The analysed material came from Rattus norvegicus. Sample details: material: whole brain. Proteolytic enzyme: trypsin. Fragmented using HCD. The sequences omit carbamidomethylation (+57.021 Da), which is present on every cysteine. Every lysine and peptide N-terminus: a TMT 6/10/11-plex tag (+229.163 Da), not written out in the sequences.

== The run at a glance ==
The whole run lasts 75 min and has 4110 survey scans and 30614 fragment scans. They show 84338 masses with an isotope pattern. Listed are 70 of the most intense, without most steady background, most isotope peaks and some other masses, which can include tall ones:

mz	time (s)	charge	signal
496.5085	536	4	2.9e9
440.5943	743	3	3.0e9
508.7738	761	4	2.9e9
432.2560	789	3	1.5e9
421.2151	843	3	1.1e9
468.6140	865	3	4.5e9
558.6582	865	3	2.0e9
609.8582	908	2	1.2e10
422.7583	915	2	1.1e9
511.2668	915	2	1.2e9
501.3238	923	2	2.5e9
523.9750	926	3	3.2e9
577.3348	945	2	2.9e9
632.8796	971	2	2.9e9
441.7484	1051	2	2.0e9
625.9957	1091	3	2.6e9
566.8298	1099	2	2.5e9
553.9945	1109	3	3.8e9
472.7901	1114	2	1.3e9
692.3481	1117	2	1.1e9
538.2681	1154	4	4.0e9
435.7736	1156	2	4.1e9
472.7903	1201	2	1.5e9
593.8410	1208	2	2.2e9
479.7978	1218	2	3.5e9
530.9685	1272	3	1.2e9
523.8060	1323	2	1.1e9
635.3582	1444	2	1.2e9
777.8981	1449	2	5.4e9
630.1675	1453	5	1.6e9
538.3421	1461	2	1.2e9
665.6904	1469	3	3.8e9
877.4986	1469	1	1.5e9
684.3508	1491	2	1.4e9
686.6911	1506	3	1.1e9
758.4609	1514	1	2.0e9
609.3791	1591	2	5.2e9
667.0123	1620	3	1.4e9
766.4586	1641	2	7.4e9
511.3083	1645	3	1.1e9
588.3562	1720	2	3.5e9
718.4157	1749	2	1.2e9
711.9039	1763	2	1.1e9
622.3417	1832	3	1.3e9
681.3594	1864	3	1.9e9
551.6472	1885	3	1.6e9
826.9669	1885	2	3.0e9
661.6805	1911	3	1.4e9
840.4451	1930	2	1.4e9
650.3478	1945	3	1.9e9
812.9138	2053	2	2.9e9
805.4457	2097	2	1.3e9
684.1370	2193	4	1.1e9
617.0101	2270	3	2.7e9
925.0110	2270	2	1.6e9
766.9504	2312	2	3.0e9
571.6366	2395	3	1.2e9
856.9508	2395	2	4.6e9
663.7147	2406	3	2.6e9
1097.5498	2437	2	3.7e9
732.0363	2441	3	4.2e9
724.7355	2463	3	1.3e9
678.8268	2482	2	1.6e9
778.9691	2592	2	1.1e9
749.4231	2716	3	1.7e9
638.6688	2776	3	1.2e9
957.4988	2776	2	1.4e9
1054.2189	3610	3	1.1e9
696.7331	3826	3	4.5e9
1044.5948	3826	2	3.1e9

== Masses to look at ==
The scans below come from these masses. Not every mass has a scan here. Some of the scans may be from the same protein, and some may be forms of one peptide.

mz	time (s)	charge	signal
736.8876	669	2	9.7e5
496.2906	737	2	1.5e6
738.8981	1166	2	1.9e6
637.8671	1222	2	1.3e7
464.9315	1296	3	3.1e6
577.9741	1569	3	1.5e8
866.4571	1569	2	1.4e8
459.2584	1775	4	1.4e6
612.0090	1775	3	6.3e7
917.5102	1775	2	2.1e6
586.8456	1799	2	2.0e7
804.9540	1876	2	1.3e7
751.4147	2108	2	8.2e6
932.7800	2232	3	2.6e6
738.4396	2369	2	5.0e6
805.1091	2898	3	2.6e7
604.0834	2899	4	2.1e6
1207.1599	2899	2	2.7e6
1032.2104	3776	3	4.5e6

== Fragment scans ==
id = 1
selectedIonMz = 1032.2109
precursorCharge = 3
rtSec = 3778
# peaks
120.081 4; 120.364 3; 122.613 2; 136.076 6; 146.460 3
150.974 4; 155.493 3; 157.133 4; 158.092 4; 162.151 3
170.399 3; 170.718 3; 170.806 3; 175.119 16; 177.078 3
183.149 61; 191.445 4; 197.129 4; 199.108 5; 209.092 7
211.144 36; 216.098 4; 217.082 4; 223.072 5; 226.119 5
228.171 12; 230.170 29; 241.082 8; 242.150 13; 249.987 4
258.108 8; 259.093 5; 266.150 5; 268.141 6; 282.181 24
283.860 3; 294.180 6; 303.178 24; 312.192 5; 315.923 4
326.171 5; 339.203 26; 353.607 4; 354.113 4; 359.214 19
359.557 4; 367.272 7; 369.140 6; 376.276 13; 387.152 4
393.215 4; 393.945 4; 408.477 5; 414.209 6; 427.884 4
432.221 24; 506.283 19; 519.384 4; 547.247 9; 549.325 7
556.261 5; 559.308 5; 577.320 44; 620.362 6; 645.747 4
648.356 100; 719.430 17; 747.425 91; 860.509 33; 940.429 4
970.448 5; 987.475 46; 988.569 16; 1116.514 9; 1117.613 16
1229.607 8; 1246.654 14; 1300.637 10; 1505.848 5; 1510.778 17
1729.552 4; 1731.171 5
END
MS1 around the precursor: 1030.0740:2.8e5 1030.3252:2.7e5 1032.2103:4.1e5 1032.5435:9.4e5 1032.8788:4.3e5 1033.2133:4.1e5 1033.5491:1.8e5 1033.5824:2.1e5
Putative IDs: {"EFAAVLQEEPLQPLALEPLTEDEQR": "high"}
Source protein: GRB10 interacting GYF protein 1 (Gigyf1, A0ABK0LD97)
Ions assigned: 648.356 (b4), 747.425 (b5), 183.149 (internal PL-CO), 987.475 (y8), 577.320 (b3), 211.144 (internal PL), 860.509 (b6), 230.170 (tag ion), 339.203 (internal PLQ), 432.221 (y3), 282.181 (internal PLA), 303.178 (y2), 506.283 (b2), 359.214 (b1), 1510.778 (y13), 719.430 (a5), 175.119 (y1), 1117.613 (b8), 988.569 (b7), 1246.654 (b9), 242.150 (internal LQ), 1300.637 (y11), 1116.514 (y9), 547.247 (y4), 241.082 (internal EE-H2O), 258.108 (internal QE), 1229.607 (y10), 549.325 (a3), 620.362 (a4), 414.209 (y3-H2O), 294.180 (internal PLT-H2O), 369.140 (internal QEE-H2O), 556.261 (internal PLTED), 970.448 (y8-NH3), 312.192 (internal PLT), 559.308 (b3-H2O), 226.119 (internal QP), 259.093 (internal EE), 158.092 (y1-NH3), 387.152 (internal QEE), 120.081 (F immonium)

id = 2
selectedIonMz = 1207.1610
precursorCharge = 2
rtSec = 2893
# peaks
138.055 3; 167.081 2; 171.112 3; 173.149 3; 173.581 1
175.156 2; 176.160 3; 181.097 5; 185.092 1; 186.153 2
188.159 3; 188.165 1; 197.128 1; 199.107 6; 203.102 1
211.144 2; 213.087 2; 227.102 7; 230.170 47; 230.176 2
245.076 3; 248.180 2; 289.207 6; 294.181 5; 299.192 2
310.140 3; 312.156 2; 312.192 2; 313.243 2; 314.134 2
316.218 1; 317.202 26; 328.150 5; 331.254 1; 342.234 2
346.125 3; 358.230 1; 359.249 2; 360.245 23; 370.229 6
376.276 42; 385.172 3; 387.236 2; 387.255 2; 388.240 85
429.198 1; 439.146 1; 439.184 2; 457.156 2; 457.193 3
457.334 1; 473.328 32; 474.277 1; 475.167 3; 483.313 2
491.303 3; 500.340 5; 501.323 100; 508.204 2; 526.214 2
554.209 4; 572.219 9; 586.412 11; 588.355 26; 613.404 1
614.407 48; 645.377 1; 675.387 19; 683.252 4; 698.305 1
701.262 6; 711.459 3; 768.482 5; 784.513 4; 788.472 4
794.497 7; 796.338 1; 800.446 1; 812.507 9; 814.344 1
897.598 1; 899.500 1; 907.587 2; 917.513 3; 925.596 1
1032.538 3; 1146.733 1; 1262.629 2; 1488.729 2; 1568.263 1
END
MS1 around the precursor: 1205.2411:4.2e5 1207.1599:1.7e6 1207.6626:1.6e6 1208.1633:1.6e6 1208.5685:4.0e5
Putative IDs: {"SALLPTIPETEDEISPDK": "high"}
Source protein: Protein cereblon (Crbn, Q56AP7)
Ions assigned: 501.323 (b3), 388.240 (b2), 614.407 (b4), 230.170 (tag ion), 376.276 (y1), 473.328 (a3), 588.355 (y3), 317.202 (b1), 360.245 (a2), 675.387 (y4), 586.412 (a4), 812.507 (b6), 572.219 (internal PETED), 794.497 (b6-H2O), 227.102 (internal PE), 370.229 (b2-H2O), 289.207 (a1), 199.107 (internal PT), 701.262 (internal PETEDE), 181.097 (internal PT-H2O), 294.181 (internal LPT-H2O), 328.150 (internal PET), 784.513 (a6), 788.472 (y5), 457.193 (internal PETE), 711.459 (b5), 475.167 (internal ETED), 171.112 (internal PT-CO), 917.513 (y6), 491.303 (y2), 310.140 (internal PET-H2O), 1032.538 (y7), 346.125 (internal TED), 245.076 (internal ED), 1488.729 (y11), 167.081 (internal SP-H2O), 211.144 (internal LP), 907.587 (b7-H2O), 483.313 (b3-H2O), 1262.629 (y9), 213.087 (internal PD), 359.249 (y1-NH3), 312.192 (internal LPT), 899.500 (y6-H2O), 185.092 (internal SP), 474.277 (y2-NH3), 925.596 (b7), 897.598 (a7)

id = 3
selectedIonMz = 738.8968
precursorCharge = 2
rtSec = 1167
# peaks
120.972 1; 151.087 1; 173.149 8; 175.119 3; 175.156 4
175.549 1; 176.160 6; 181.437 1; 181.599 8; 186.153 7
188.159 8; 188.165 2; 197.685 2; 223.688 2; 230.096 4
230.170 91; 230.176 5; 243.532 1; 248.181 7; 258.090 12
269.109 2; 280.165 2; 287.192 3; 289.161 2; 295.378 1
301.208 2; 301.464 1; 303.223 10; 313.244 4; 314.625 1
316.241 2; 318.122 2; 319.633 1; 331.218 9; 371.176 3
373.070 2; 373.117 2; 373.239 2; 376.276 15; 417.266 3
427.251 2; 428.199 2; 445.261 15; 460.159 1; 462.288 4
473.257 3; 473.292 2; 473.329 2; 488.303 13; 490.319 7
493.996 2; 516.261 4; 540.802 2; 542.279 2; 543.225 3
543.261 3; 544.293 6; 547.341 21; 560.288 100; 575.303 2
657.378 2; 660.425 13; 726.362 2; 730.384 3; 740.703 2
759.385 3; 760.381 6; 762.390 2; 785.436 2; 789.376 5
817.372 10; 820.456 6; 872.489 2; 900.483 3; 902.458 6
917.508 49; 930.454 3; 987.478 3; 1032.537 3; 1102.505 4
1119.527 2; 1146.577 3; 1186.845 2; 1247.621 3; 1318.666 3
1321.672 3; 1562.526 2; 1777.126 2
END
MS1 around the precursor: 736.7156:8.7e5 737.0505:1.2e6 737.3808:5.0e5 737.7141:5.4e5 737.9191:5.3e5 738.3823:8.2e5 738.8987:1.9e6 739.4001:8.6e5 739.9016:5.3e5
Putative IDs: {"TNDPCLGNK": "high"}
Source protein: Slit guidance ligand 2 (Slit2, A0A8I6A6K5)
Ions assigned: 560.288 (b3), 230.170 (tag ion), 917.508 (y6), 547.341 (y3), 376.276 (y1), 445.261 (b2), 660.425 (y4), 258.090 (internal PC), 817.372 (b5), 303.223 (a1), 331.218 (b1), 490.319 (y2), 820.456 (y5), 902.458 (a6), 789.376 (a5), 230.096 (internal PC-CO), 1032.537 (y7), 371.176 (internal PCL), 930.454 (b6), 417.266 (a2), 900.483 (y6-NH3), 1146.577 (y8), 543.261 (b3-NH3), 987.478 (b7), 730.384 (precursor-NH3²⁺), 373.117 (internal DPC), 427.251 (b2-H2O), 542.279 (b3-H2O), 473.292 (y2-NH3), 428.199 (internal PCLG)

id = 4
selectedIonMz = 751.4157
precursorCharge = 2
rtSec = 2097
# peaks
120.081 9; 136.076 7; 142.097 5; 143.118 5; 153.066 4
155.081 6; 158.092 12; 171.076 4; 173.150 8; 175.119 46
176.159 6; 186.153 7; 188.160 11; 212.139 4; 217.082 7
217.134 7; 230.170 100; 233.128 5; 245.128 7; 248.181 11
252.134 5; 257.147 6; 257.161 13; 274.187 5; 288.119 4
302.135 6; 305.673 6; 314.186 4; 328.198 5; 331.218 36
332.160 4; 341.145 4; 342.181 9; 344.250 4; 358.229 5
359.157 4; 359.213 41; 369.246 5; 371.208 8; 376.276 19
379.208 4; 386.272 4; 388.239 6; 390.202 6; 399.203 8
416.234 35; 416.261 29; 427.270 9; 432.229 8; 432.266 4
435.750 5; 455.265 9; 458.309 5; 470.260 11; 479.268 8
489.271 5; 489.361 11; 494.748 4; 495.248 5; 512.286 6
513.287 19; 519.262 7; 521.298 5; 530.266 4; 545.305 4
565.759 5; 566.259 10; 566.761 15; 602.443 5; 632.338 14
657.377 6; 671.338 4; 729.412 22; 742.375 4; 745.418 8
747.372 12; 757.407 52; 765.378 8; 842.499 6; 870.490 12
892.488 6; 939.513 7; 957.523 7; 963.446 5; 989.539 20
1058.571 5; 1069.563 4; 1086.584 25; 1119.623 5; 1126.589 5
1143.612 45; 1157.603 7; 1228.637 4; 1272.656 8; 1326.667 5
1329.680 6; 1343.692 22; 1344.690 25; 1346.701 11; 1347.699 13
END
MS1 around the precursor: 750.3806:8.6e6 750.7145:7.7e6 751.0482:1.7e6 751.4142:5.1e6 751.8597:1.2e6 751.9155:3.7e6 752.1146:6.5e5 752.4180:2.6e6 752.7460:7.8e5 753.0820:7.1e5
Putative IDs: {"EGPPFISEAAVR": "high"}
Source protein: ER membrane protein complex subunit 6 (Emc6, A0ABK0LF02)
Ions assigned: 230.170 (tag ion), 757.407 (b5), 175.119 (y1), 1143.612 (y11), 359.213 (b1), 331.218 (a1), 416.234 (b2), 416.261 (y4), 729.412 (a5), 989.539 (y9), 513.287 (b3), 632.338 (y6), 257.161 (y2-NH3), 158.092 (y1-NH3), 870.490 (b6), 455.265 (internal PPFI), 342.181 (internal PPF), 120.081 (F immonium), 399.203 (internal GPPF), 745.418 (y7), 217.134 (internal PF-CO), 245.128 (internal PF), 1157.603 (b9), 217.082 (internal SE), 957.523 (b7), 939.513 (b7-H2O), 892.488 (y8), 155.081 (internal GP), 842.499 (a6), 388.239 (a2), 252.134 (internal GPP), 274.187 (y2), 328.198 (y3-NH3), 1126.589 (y11-NH3), 671.338 (internal PPFISE), 288.119 (internal SEA), 359.157 (internal SEAA), 1069.563 (y10-NH3), 1228.637 (b10), 545.305 (y5)

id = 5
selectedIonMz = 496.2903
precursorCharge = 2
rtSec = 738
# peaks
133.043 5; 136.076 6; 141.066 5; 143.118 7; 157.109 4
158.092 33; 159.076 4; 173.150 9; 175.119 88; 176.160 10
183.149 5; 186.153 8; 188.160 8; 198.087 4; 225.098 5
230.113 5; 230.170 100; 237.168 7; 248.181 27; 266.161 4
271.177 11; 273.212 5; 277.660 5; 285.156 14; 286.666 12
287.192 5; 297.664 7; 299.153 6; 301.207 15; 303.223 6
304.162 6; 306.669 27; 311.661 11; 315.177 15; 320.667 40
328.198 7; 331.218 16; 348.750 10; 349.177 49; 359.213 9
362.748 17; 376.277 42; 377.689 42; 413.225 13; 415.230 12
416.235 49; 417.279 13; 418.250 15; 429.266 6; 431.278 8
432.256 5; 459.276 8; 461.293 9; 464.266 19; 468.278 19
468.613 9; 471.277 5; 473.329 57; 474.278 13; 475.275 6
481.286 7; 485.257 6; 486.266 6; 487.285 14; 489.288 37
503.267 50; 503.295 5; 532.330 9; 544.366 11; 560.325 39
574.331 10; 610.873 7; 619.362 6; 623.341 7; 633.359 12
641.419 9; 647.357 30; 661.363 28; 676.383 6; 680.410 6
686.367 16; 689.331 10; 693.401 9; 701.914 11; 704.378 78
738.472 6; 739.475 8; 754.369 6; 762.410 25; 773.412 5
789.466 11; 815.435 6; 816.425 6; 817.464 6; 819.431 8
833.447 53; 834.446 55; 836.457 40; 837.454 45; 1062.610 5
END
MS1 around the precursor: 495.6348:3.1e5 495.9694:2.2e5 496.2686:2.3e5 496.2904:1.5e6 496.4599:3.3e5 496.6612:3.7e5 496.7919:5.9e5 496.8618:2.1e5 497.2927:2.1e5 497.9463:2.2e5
Putative IDs: {"TSAASGLR": "high"}
Source protein: Rho GTPase-activating protein 27 (Arhgap27, Q6TLK4)
Ions assigned: 230.170 (tag ion), 175.119 (y1), 704.378 (b6), 560.325 (b4), 489.288 (b3), 158.092 (y1-NH3), 647.357 (b5), 661.363 (y7), 331.218 (b1), 686.367 (b6-H2O), 418.250 (b2), 487.285 (precursor-H2O²⁺), 415.230 (y4-NH3), 789.466 (a7), 271.177 (y2-NH3), 574.331 (y6), 532.330 (a4), 461.293 (a3), 328.198 (y3-NH3), 303.223 (a1), 619.362 (a5), 486.266 (y5-NH3), 676.383 (a6), 817.464 (b7), 432.256 (y4), 503.295 (y5), 471.277 (b3-H2O), 230.113 (internal SAA), 157.109 (y1-H2O)

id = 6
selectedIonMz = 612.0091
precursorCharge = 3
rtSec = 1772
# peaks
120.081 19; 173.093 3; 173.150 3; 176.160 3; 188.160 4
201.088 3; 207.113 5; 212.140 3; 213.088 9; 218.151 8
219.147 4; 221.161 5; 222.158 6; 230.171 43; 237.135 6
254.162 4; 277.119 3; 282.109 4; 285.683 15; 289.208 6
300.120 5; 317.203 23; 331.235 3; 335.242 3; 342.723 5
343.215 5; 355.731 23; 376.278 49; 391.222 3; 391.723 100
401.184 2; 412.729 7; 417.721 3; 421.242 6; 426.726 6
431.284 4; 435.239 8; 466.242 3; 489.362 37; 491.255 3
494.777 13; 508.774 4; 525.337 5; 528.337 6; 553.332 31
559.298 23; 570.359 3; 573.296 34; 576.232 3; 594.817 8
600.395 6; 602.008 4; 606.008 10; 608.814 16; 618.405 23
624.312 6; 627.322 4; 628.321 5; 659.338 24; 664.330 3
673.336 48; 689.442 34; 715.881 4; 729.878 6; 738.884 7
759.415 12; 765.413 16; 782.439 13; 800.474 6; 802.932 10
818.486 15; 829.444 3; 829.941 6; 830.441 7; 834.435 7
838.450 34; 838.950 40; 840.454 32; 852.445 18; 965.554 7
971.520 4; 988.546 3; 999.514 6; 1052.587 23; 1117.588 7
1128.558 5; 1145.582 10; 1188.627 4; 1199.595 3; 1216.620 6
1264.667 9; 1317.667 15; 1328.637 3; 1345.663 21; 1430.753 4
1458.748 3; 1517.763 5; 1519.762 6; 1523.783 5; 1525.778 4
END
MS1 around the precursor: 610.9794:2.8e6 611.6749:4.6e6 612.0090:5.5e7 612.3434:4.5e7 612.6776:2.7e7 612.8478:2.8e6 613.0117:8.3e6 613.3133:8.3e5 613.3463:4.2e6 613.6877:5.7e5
Putative IDs: {"SPRPDSFEAEIK": "high"}
Source protein: Rab3 GTPase-activating protein non-catalytic subunit (Rab3gap2, Q5U1Z0)
Ions assigned: 391.723 (b5²⁺), 376.278 (y1), 673.336 (b10²⁺), 230.171 (tag ion), 489.362 (y2), 689.442 (y4), 573.296 (b8²⁺), 553.332 (b3-NH3), 1052.587 (y7), 618.405 (y3), 317.203 (b1), 1345.663 (b10), 120.081 (F immonium), 852.445 (b6-NH3), 765.413 (b5-NH3), 608.814 (b9²⁺), 818.486 (y5), 285.683 (b3²⁺), 1317.667 (a10), 782.439 (b5), 759.415 (y11²⁺), 606.008 (precursor-H2O³⁺), 1145.582 (b8), 1264.667 (y9), 213.088 (internal PD), 435.239 (b6²⁺), 965.554 (y6), 1117.588 (a8), 999.514 (b7-NH3), 426.726 (b6-NH3²⁺), 729.878 (b11²⁺), 600.395 (y3-H2O), 289.208 (a1), 1216.620 (b9), 800.474 (y5-H2O), 300.120 (internal PDS), 1128.558 (b8-NH3), 508.774 (b7²⁺), 254.162 (internal PR), 282.109 (internal PDS-H2O), 1430.753 (a11), 1188.627 (a9), 570.359 (b3), 1328.637 (b10-NH3), 576.232 (internal PDSFE), 1458.748 (b11), 664.330 (b10-H2O²⁺), 277.119 (internal FE), 466.242 (internal PRPD), 173.093 (internal EA-CO), 201.088 (internal EA), 1199.595 (b9-NH3)

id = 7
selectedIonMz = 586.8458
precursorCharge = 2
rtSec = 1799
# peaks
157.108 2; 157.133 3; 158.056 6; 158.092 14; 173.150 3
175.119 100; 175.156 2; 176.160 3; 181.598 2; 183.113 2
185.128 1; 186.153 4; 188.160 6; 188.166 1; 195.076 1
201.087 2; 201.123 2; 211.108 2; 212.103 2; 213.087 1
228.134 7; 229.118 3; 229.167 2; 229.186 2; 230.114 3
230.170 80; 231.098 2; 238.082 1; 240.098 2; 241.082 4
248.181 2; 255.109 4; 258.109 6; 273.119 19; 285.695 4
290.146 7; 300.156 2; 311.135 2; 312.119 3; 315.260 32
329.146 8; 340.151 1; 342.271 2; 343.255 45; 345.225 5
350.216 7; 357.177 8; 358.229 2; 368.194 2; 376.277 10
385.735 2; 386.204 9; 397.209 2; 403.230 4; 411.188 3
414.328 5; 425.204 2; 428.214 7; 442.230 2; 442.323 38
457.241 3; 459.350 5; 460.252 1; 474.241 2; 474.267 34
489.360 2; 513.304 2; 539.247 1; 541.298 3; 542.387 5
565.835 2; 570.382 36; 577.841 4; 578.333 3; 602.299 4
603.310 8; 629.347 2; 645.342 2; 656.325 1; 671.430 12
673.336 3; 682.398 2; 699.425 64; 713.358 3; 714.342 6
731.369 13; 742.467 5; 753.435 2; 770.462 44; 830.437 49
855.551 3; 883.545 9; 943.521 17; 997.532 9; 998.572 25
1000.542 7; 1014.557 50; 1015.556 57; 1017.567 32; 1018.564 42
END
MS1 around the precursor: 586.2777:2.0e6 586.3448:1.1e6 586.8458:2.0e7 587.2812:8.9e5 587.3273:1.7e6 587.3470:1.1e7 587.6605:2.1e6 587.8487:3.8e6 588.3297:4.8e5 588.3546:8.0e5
Putative IDs: {"LVQEALDR": "low", "IVQEALDR": "low"}
Source protein: ATP-binding cassette sub-family B member 10, mitochondrial (Abcb10, Q5FVL8)
Ions assigned under the best match: 175.119 (y1), 230.170 (tag ion), 699.425 (b4), 830.437 (y7), 343.255 (b1), 770.462 (b5), 442.323 (b2), 570.382 (b3), 474.267 (y4), 315.260 (a1), 998.572 (b7), 273.119 (y2-NH3), 158.092 (y1-NH3), 731.369 (y6), 671.430 (a4), 883.545 (b6), 386.204 (y3-NH3), 603.310 (y5), 357.177 (internal VQE), 329.146 (internal QEA), 228.134 (internal VQ), 428.214 (internal VQEA), 290.146 (y2), 258.109 (internal QE), 714.342 (y6-NH3), 742.467 (a5), 414.328 (a2), 542.387 (a3), 577.841 (precursor-H2O²⁺), 403.230 (y3), 229.118 (internal LD), 157.133 (internal AL-CO), 855.551 (a6), 457.241 (y4-NH3), 578.333 (precursor-NH3²⁺), 230.114 (internal QE-CO), 713.358 (y6-H2O), 753.435 (b5-NH3), 442.230 (internal QEAL), 311.135 (internal QEA-H2O), 157.108 (y1-H2O), 682.398 (b4-NH3), 300.156 (internal ALD), 240.098 (internal QE-H2O), 201.087 (internal EA), 201.123 (internal LD-CO), 185.128 (internal AL)

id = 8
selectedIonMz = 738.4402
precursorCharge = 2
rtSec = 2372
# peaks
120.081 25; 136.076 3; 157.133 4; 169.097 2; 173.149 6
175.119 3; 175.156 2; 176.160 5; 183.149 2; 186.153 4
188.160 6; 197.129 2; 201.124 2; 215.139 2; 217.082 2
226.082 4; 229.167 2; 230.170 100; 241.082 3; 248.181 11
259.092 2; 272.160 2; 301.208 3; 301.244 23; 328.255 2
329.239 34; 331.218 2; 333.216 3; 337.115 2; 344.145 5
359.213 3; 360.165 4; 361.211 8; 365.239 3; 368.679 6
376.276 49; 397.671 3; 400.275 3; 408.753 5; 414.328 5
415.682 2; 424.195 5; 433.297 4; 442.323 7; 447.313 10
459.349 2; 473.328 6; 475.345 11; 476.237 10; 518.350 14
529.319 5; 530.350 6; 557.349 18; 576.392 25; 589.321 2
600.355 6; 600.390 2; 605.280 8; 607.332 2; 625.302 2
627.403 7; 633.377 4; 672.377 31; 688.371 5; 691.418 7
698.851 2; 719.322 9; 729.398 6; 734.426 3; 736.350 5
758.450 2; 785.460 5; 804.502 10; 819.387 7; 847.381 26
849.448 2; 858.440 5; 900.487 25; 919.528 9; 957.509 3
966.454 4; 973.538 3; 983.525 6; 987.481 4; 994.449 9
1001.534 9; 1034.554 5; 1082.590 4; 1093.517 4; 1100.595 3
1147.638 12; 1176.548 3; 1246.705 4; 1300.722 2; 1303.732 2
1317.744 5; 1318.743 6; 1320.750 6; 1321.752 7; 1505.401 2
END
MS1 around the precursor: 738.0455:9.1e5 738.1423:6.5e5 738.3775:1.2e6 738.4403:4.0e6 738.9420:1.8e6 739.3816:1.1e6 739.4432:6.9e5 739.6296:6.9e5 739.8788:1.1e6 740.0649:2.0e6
Putative IDs: {"VIDDLDTVK": "high"}
Source protein: E3 ubiquitin-protein ligase MIB2 (Mib2, Q68LP1)
Ions assigned: 230.170 (tag ion), 376.276 (y1), 329.239 (b1), 672.377 (b4), 900.487 (b6), 576.392 (y3), 301.244 (a1), 557.349 (b3), 1147.638 (y8), 475.345 (y2), 804.502 (y5), 919.528 (y6), 1001.534 (b7), 442.323 (b2), 691.418 (y4), 983.525 (b7-H2O), 1034.554 (y7), 344.145 (internal IDD), 414.328 (a2), 785.460 (b5), 1082.590 (b8-H2O), 1100.595 (b8), 973.538 (a7)

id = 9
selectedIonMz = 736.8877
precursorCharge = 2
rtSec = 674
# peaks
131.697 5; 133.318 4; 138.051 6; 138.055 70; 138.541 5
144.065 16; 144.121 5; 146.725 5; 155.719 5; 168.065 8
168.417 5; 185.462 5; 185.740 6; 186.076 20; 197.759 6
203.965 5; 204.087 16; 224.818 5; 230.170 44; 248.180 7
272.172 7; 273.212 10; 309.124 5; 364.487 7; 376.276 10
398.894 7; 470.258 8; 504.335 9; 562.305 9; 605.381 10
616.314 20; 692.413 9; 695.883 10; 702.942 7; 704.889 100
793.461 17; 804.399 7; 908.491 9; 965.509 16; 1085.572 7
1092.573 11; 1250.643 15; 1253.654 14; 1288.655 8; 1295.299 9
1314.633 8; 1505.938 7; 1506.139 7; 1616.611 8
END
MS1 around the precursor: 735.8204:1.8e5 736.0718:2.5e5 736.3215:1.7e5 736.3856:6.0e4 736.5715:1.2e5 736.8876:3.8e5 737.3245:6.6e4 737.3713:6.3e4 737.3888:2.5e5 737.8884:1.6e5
Putative IDs: {"STM[Oxidation]DTSTQK": "fairly high"}
Source protein: C5a anaphylatoxin chemotactic receptor 1 (C5ar1, P97520)
Ions assigned: 704.889 (precursor-CH4SO²⁺), 230.170 (tag ion), 616.314 (b4-CH4SO), 793.461 (y5), 1092.573 (y8-CH4SO), 605.381 (y3), 376.276 (y1), 908.491 (y6), 692.413 (y4), 504.335 (y2), 804.399 (b6-CH4SO)

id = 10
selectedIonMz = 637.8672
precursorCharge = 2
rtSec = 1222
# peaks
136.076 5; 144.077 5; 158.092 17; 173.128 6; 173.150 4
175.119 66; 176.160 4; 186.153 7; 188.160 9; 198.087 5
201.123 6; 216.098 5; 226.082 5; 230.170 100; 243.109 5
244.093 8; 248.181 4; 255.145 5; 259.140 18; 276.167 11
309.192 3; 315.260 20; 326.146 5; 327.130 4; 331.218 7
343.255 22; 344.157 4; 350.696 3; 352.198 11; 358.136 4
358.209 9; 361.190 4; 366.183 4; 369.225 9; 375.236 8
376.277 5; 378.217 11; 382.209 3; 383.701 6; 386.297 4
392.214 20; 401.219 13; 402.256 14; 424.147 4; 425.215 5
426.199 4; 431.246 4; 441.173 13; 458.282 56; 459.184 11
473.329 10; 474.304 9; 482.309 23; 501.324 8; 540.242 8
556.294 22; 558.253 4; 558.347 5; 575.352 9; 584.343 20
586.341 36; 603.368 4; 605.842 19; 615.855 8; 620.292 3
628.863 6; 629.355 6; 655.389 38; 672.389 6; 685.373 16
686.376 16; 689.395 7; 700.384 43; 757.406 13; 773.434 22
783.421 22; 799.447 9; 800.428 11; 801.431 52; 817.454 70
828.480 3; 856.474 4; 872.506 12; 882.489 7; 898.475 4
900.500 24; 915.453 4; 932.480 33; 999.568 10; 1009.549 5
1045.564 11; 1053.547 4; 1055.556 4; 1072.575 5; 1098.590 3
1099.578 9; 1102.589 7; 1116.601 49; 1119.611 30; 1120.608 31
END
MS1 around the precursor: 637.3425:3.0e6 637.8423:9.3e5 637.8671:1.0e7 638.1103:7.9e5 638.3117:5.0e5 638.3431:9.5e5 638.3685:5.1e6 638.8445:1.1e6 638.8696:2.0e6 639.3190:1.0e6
Putative IDs: {"IDQNTVVTR": "high"}
Source protein: RCG42525 (Mtus2, A6K190)
Ions assigned: 230.170 (tag ion), 817.454 (y7), 175.119 (y1), 458.282 (b2), 801.431 (b5), 700.384 (b4), 586.341 (b3), 932.480 (y8), 900.500 (b6), 773.434 (a5), 343.255 (b1), 783.421 (b5-H2O), 315.260 (a1), 259.140 (y2-NH3), 158.092 (y1-NH3), 872.506 (a6), 800.428 (y7-NH3), 276.167 (y2), 459.184 (internal DQNT), 999.568 (b7), 799.447 (y7-H2O), 575.352 (y5), 474.304 (y4), 358.209 (y3-NH3), 375.236 (y3), 244.093 (internal DQ), 882.489 (b6-H2O), 689.395 (y6), 628.863 (precursor-H2O²⁺), 201.123 (internal TV), 173.128 (internal TV-CO), 672.389 (a4), 629.355 (precursor-NH3²⁺), 558.347 (a3), 216.098 (internal NT), 198.087 (internal NT-H2O), 326.146 (internal QNT-H2O), 243.109 (internal QN), 915.453 (y8-NH3), 344.157 (internal QNT), 358.136 (internal DQN)

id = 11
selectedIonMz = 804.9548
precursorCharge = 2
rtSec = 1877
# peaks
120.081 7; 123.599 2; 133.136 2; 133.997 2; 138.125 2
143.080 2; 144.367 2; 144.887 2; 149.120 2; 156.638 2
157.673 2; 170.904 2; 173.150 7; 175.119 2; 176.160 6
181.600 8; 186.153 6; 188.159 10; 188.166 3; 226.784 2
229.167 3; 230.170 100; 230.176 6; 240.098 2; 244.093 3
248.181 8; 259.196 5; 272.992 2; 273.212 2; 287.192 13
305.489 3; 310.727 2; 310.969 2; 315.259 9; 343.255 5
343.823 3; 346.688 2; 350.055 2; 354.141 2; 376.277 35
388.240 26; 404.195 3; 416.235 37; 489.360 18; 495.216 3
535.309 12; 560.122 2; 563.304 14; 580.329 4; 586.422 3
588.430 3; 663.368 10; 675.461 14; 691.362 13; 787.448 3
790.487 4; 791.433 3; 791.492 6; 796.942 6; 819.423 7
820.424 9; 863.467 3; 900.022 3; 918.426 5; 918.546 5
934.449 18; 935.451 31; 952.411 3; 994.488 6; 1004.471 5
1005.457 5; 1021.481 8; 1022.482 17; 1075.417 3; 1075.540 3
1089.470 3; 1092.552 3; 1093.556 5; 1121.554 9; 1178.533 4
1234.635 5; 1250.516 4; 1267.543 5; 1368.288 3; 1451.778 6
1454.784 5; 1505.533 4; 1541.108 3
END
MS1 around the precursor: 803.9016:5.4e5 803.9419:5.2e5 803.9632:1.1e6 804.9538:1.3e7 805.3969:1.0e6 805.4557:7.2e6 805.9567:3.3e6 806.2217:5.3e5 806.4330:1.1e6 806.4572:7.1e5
Putative IDs: {"GEFQQDSVLK": "high"}
Source protein: Kirre like nephrin family adhesion molecule 3 (Kirrel3, A0A8I5ZQV3)
Ions assigned: 230.170 (tag ion), 416.235 (b2), 376.277 (y1), 388.240 (a2), 489.360 (y2), 934.449 (b6), 675.461 (y4), 563.304 (b3), 691.362 (b4), 287.192 (b1), 535.309 (a3), 663.368 (a4), 1021.481 (b7), 819.423 (b5), 120.081 (F immonium), 259.196 (a1), 918.546 (y6), 790.487 (y5), 588.430 (y3), 404.195 (internal FQQ)

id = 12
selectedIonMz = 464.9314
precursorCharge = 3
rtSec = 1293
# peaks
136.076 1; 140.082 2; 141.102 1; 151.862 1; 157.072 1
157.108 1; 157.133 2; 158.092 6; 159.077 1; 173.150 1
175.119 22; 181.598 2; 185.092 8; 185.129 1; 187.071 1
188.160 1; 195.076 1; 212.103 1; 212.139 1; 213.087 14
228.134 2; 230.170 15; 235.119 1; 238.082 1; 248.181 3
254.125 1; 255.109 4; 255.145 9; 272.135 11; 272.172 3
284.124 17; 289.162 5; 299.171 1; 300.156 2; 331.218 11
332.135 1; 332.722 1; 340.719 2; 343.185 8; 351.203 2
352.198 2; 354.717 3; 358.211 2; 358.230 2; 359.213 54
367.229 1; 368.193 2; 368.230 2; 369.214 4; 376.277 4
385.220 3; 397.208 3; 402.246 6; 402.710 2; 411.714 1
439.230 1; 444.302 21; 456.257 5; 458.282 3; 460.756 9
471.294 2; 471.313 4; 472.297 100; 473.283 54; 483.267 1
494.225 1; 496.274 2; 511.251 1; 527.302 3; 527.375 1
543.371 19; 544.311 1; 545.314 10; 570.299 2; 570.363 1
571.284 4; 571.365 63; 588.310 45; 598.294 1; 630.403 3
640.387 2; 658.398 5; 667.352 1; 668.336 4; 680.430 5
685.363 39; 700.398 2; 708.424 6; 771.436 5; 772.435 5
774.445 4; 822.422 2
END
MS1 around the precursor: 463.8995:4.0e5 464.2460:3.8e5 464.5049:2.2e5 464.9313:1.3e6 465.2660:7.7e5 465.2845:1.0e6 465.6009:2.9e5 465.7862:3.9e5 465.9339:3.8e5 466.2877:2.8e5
Putative IDs: {"ELVHPDALNR": "high"}
Source protein: Cyclin-dependent kinase 4 inhibitor D (Cdkn2d, Q6P4Z7)
Ions assigned: 472.297 (b2), 571.365 (b3), 359.213 (b1), 473.283 (y4), 588.310 (y5), 685.363 (y6), 175.119 (y1), 444.302 (a2), 543.371 (a3), 284.124 (internal PDA), 230.170 (tag ion), 213.087 (internal PD), 331.218 (a1), 272.135 (y2-NH3), 460.756 (b6²⁺), 185.092 (internal PD-CO), 343.185 (y6²⁺), 402.246 (y3), 158.092 (y1-NH3), 708.424 (b4), 289.162 (y2), 456.257 (y4-NH3), 680.430 (a4), 668.336 (y6-NH3), 571.284 (y5-NH3), 385.220 (y3-NH3), 397.208 (internal PDAL), 354.717 (b4²⁺), 496.274 (b7²⁺), 822.422 (y7), 157.133 (internal AL-CO), 570.299 (y5-H2O), 402.710 (y7-H2O²⁺), 300.156 (internal DAL), 228.134 (internal LN), 235.119 (internal HP), 411.714 (y7²⁺), 187.071 (internal DA), 159.077 (internal DA-CO), 157.108 (y1-H2O), 299.171 (internal ALN), 185.129 (internal AL), 511.251 (internal PDALN), 667.352 (y6-H2O)

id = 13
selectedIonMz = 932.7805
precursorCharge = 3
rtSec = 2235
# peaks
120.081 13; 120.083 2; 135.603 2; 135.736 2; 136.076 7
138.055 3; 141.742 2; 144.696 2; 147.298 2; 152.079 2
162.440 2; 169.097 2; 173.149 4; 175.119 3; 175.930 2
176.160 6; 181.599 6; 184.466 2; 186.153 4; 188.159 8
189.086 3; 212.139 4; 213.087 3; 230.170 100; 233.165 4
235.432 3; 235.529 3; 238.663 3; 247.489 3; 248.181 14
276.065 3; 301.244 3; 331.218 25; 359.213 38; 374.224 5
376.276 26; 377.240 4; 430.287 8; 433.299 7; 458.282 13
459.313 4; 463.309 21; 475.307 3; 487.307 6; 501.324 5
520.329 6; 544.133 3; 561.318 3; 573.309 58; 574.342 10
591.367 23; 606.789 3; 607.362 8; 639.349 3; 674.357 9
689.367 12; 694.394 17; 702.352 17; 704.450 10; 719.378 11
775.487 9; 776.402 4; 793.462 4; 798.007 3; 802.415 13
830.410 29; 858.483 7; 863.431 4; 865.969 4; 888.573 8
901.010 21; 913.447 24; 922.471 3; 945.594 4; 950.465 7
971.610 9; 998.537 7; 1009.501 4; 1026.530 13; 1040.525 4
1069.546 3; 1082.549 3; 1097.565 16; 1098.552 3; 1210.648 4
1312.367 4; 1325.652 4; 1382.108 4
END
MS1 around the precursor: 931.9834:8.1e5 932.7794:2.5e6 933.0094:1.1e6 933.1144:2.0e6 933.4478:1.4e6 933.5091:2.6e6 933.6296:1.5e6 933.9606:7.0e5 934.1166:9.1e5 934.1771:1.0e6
Putative IDs: {"GSLSDSSSFLDTQCDSSVSSSGK": "high"}
Source protein: Kirre like nephrin family adhesion molecule 3 (Kirrel3, A0A8I5ZQV3)
Ions assigned: 230.170 (tag ion), 376.276 (y1), 694.394 (y5), 120.081 (F immonium), 689.367 (b5), 574.342 (b4), 607.362 (y4), 950.465 (b8), 433.299 (y2), 487.307 (b3), 520.329 (y3), 374.224 (b2), 1325.652 (b11), 776.402 (b6), 793.462 (y6), 863.431 (b7), 459.313 (a3), 922.471 (a8), 1082.549 (y9)
Likely interfering peptide: EVDEQM[Oxidation]LAIQSK (2+), giving 458.282 (b2), 463.309 (y2), 573.309 (b3), 591.367 (y3), 702.352 (b4), 704.450 (y4), 775.487 (y5), 830.410 (b5), 888.573 (y6)

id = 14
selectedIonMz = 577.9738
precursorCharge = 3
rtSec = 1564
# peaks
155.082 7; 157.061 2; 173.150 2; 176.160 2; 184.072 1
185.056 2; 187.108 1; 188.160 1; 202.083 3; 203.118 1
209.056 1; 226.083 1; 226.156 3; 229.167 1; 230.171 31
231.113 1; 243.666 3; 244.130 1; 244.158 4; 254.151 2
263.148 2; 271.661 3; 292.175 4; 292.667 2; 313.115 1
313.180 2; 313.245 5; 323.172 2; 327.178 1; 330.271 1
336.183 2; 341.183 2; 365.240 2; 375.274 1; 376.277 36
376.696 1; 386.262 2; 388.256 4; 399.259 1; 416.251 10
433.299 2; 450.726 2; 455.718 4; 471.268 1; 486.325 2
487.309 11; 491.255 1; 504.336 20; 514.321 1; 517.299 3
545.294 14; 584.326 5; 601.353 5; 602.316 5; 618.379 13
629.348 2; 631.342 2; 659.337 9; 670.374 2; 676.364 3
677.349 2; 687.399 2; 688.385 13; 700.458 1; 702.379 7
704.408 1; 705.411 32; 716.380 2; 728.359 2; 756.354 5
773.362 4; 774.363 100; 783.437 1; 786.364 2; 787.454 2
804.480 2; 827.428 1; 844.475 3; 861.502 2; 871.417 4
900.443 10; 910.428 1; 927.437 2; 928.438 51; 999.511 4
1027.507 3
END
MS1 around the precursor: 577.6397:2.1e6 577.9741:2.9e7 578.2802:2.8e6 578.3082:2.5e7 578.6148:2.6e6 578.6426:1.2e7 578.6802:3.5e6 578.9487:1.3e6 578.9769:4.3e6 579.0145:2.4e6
Putative IDs: {"WEGGDPGVSNQK": "high"}
Source protein: Heat shock 70 kDa protein 12A (Hspa12a, A0A8I6A691)
Ions assigned: 774.363 (b5), 928.438 (b7), 376.277 (y1), 705.411 (y4), 230.171 (tag ion), 504.336 (y2), 545.294 (b2), 618.379 (y3), 688.385 (y4-NH3), 487.309 (y2-NH3), 416.251 (b1), 900.443 (a7), 659.337 (b4), 155.082 (internal PG), 601.353 (y3-NH3), 602.316 (b3), 756.354 (b5-H2O), 999.511 (a8), 388.256 (a1), 871.417 (b6), 244.158 (y2-NH3²⁺), 202.083 (internal SN), 517.299 (a2), 1027.507 (b8), 844.475 (y6-NH3), 486.325 (y2-H2O), 861.502 (y6), 687.399 (y4-H2O), 341.183 (internal PGVS), 804.480 (y5), 631.342 (a4), 787.454 (y5-NH3), 254.151 (internal PGV), 910.428 (b7-H2O), 471.268 (y7-NH3²⁺), 244.130 (internal GVS), 184.072 (internal SN-H2O), 187.108 (internal VS)

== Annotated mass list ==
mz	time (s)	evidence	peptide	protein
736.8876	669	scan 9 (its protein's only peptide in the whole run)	STM[Oxidation]DTSTQK	C5ar1 (rests on one peptide)
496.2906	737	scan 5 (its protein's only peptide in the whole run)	TSAASGLR	Arhgap27 (rests on one peptide)
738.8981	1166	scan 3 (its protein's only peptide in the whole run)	TNDPCLGNK	Slit2 (rests on one peptide)
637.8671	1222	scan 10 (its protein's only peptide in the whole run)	IDQNTVVTR	Mtus2 (rests on one peptide)
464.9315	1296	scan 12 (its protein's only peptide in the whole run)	ELVHPDALNR	Cdkn2d (rests on one peptide)
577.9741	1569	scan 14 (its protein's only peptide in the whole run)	WEGGDPGVSNQK	Hspa12a (rests on one peptide)
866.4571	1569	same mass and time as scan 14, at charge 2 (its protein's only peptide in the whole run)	WEGGDPGVSNQK	Hspa12a (rests on one peptide)
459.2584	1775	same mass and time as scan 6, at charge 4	SPRPDSFEAEIK	Rab3gap2
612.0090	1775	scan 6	SPRPDSFEAEIK	Rab3gap2
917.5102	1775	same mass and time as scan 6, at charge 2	SPRPDSFEAEIK	Rab3gap2
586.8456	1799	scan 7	LVQEALDR (I or L uncertain)	Abcb10
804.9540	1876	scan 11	GEFQQDSVLK	Kirrel3
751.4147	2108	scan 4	EGPPFISEAAVR	Emc6
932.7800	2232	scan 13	GSLSDSSSFLDTQCDSSVSSSGK	Kirrel3
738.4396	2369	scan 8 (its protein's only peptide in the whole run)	VIDDLDTVK	Mib2 (rests on one peptide)
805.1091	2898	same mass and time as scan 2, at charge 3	SALLPTIPETEDEISPDK	Crbn
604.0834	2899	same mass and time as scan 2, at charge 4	SALLPTIPETEDEISPDK	Crbn
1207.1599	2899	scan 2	SALLPTIPETEDEISPDK	Crbn
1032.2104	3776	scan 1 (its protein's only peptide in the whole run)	EFAAVLQEEPLQPLALEPLTEDEQR	Gigyf1 (rests on one peptide)

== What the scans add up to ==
- Scans 11 and 13: 2 peptides of Kirre like nephrin family adhesion molecule 3 (Kirrel3, A0A8I5ZQV3). These scans cover residues 631-640 and 739-761 of its 803 residues.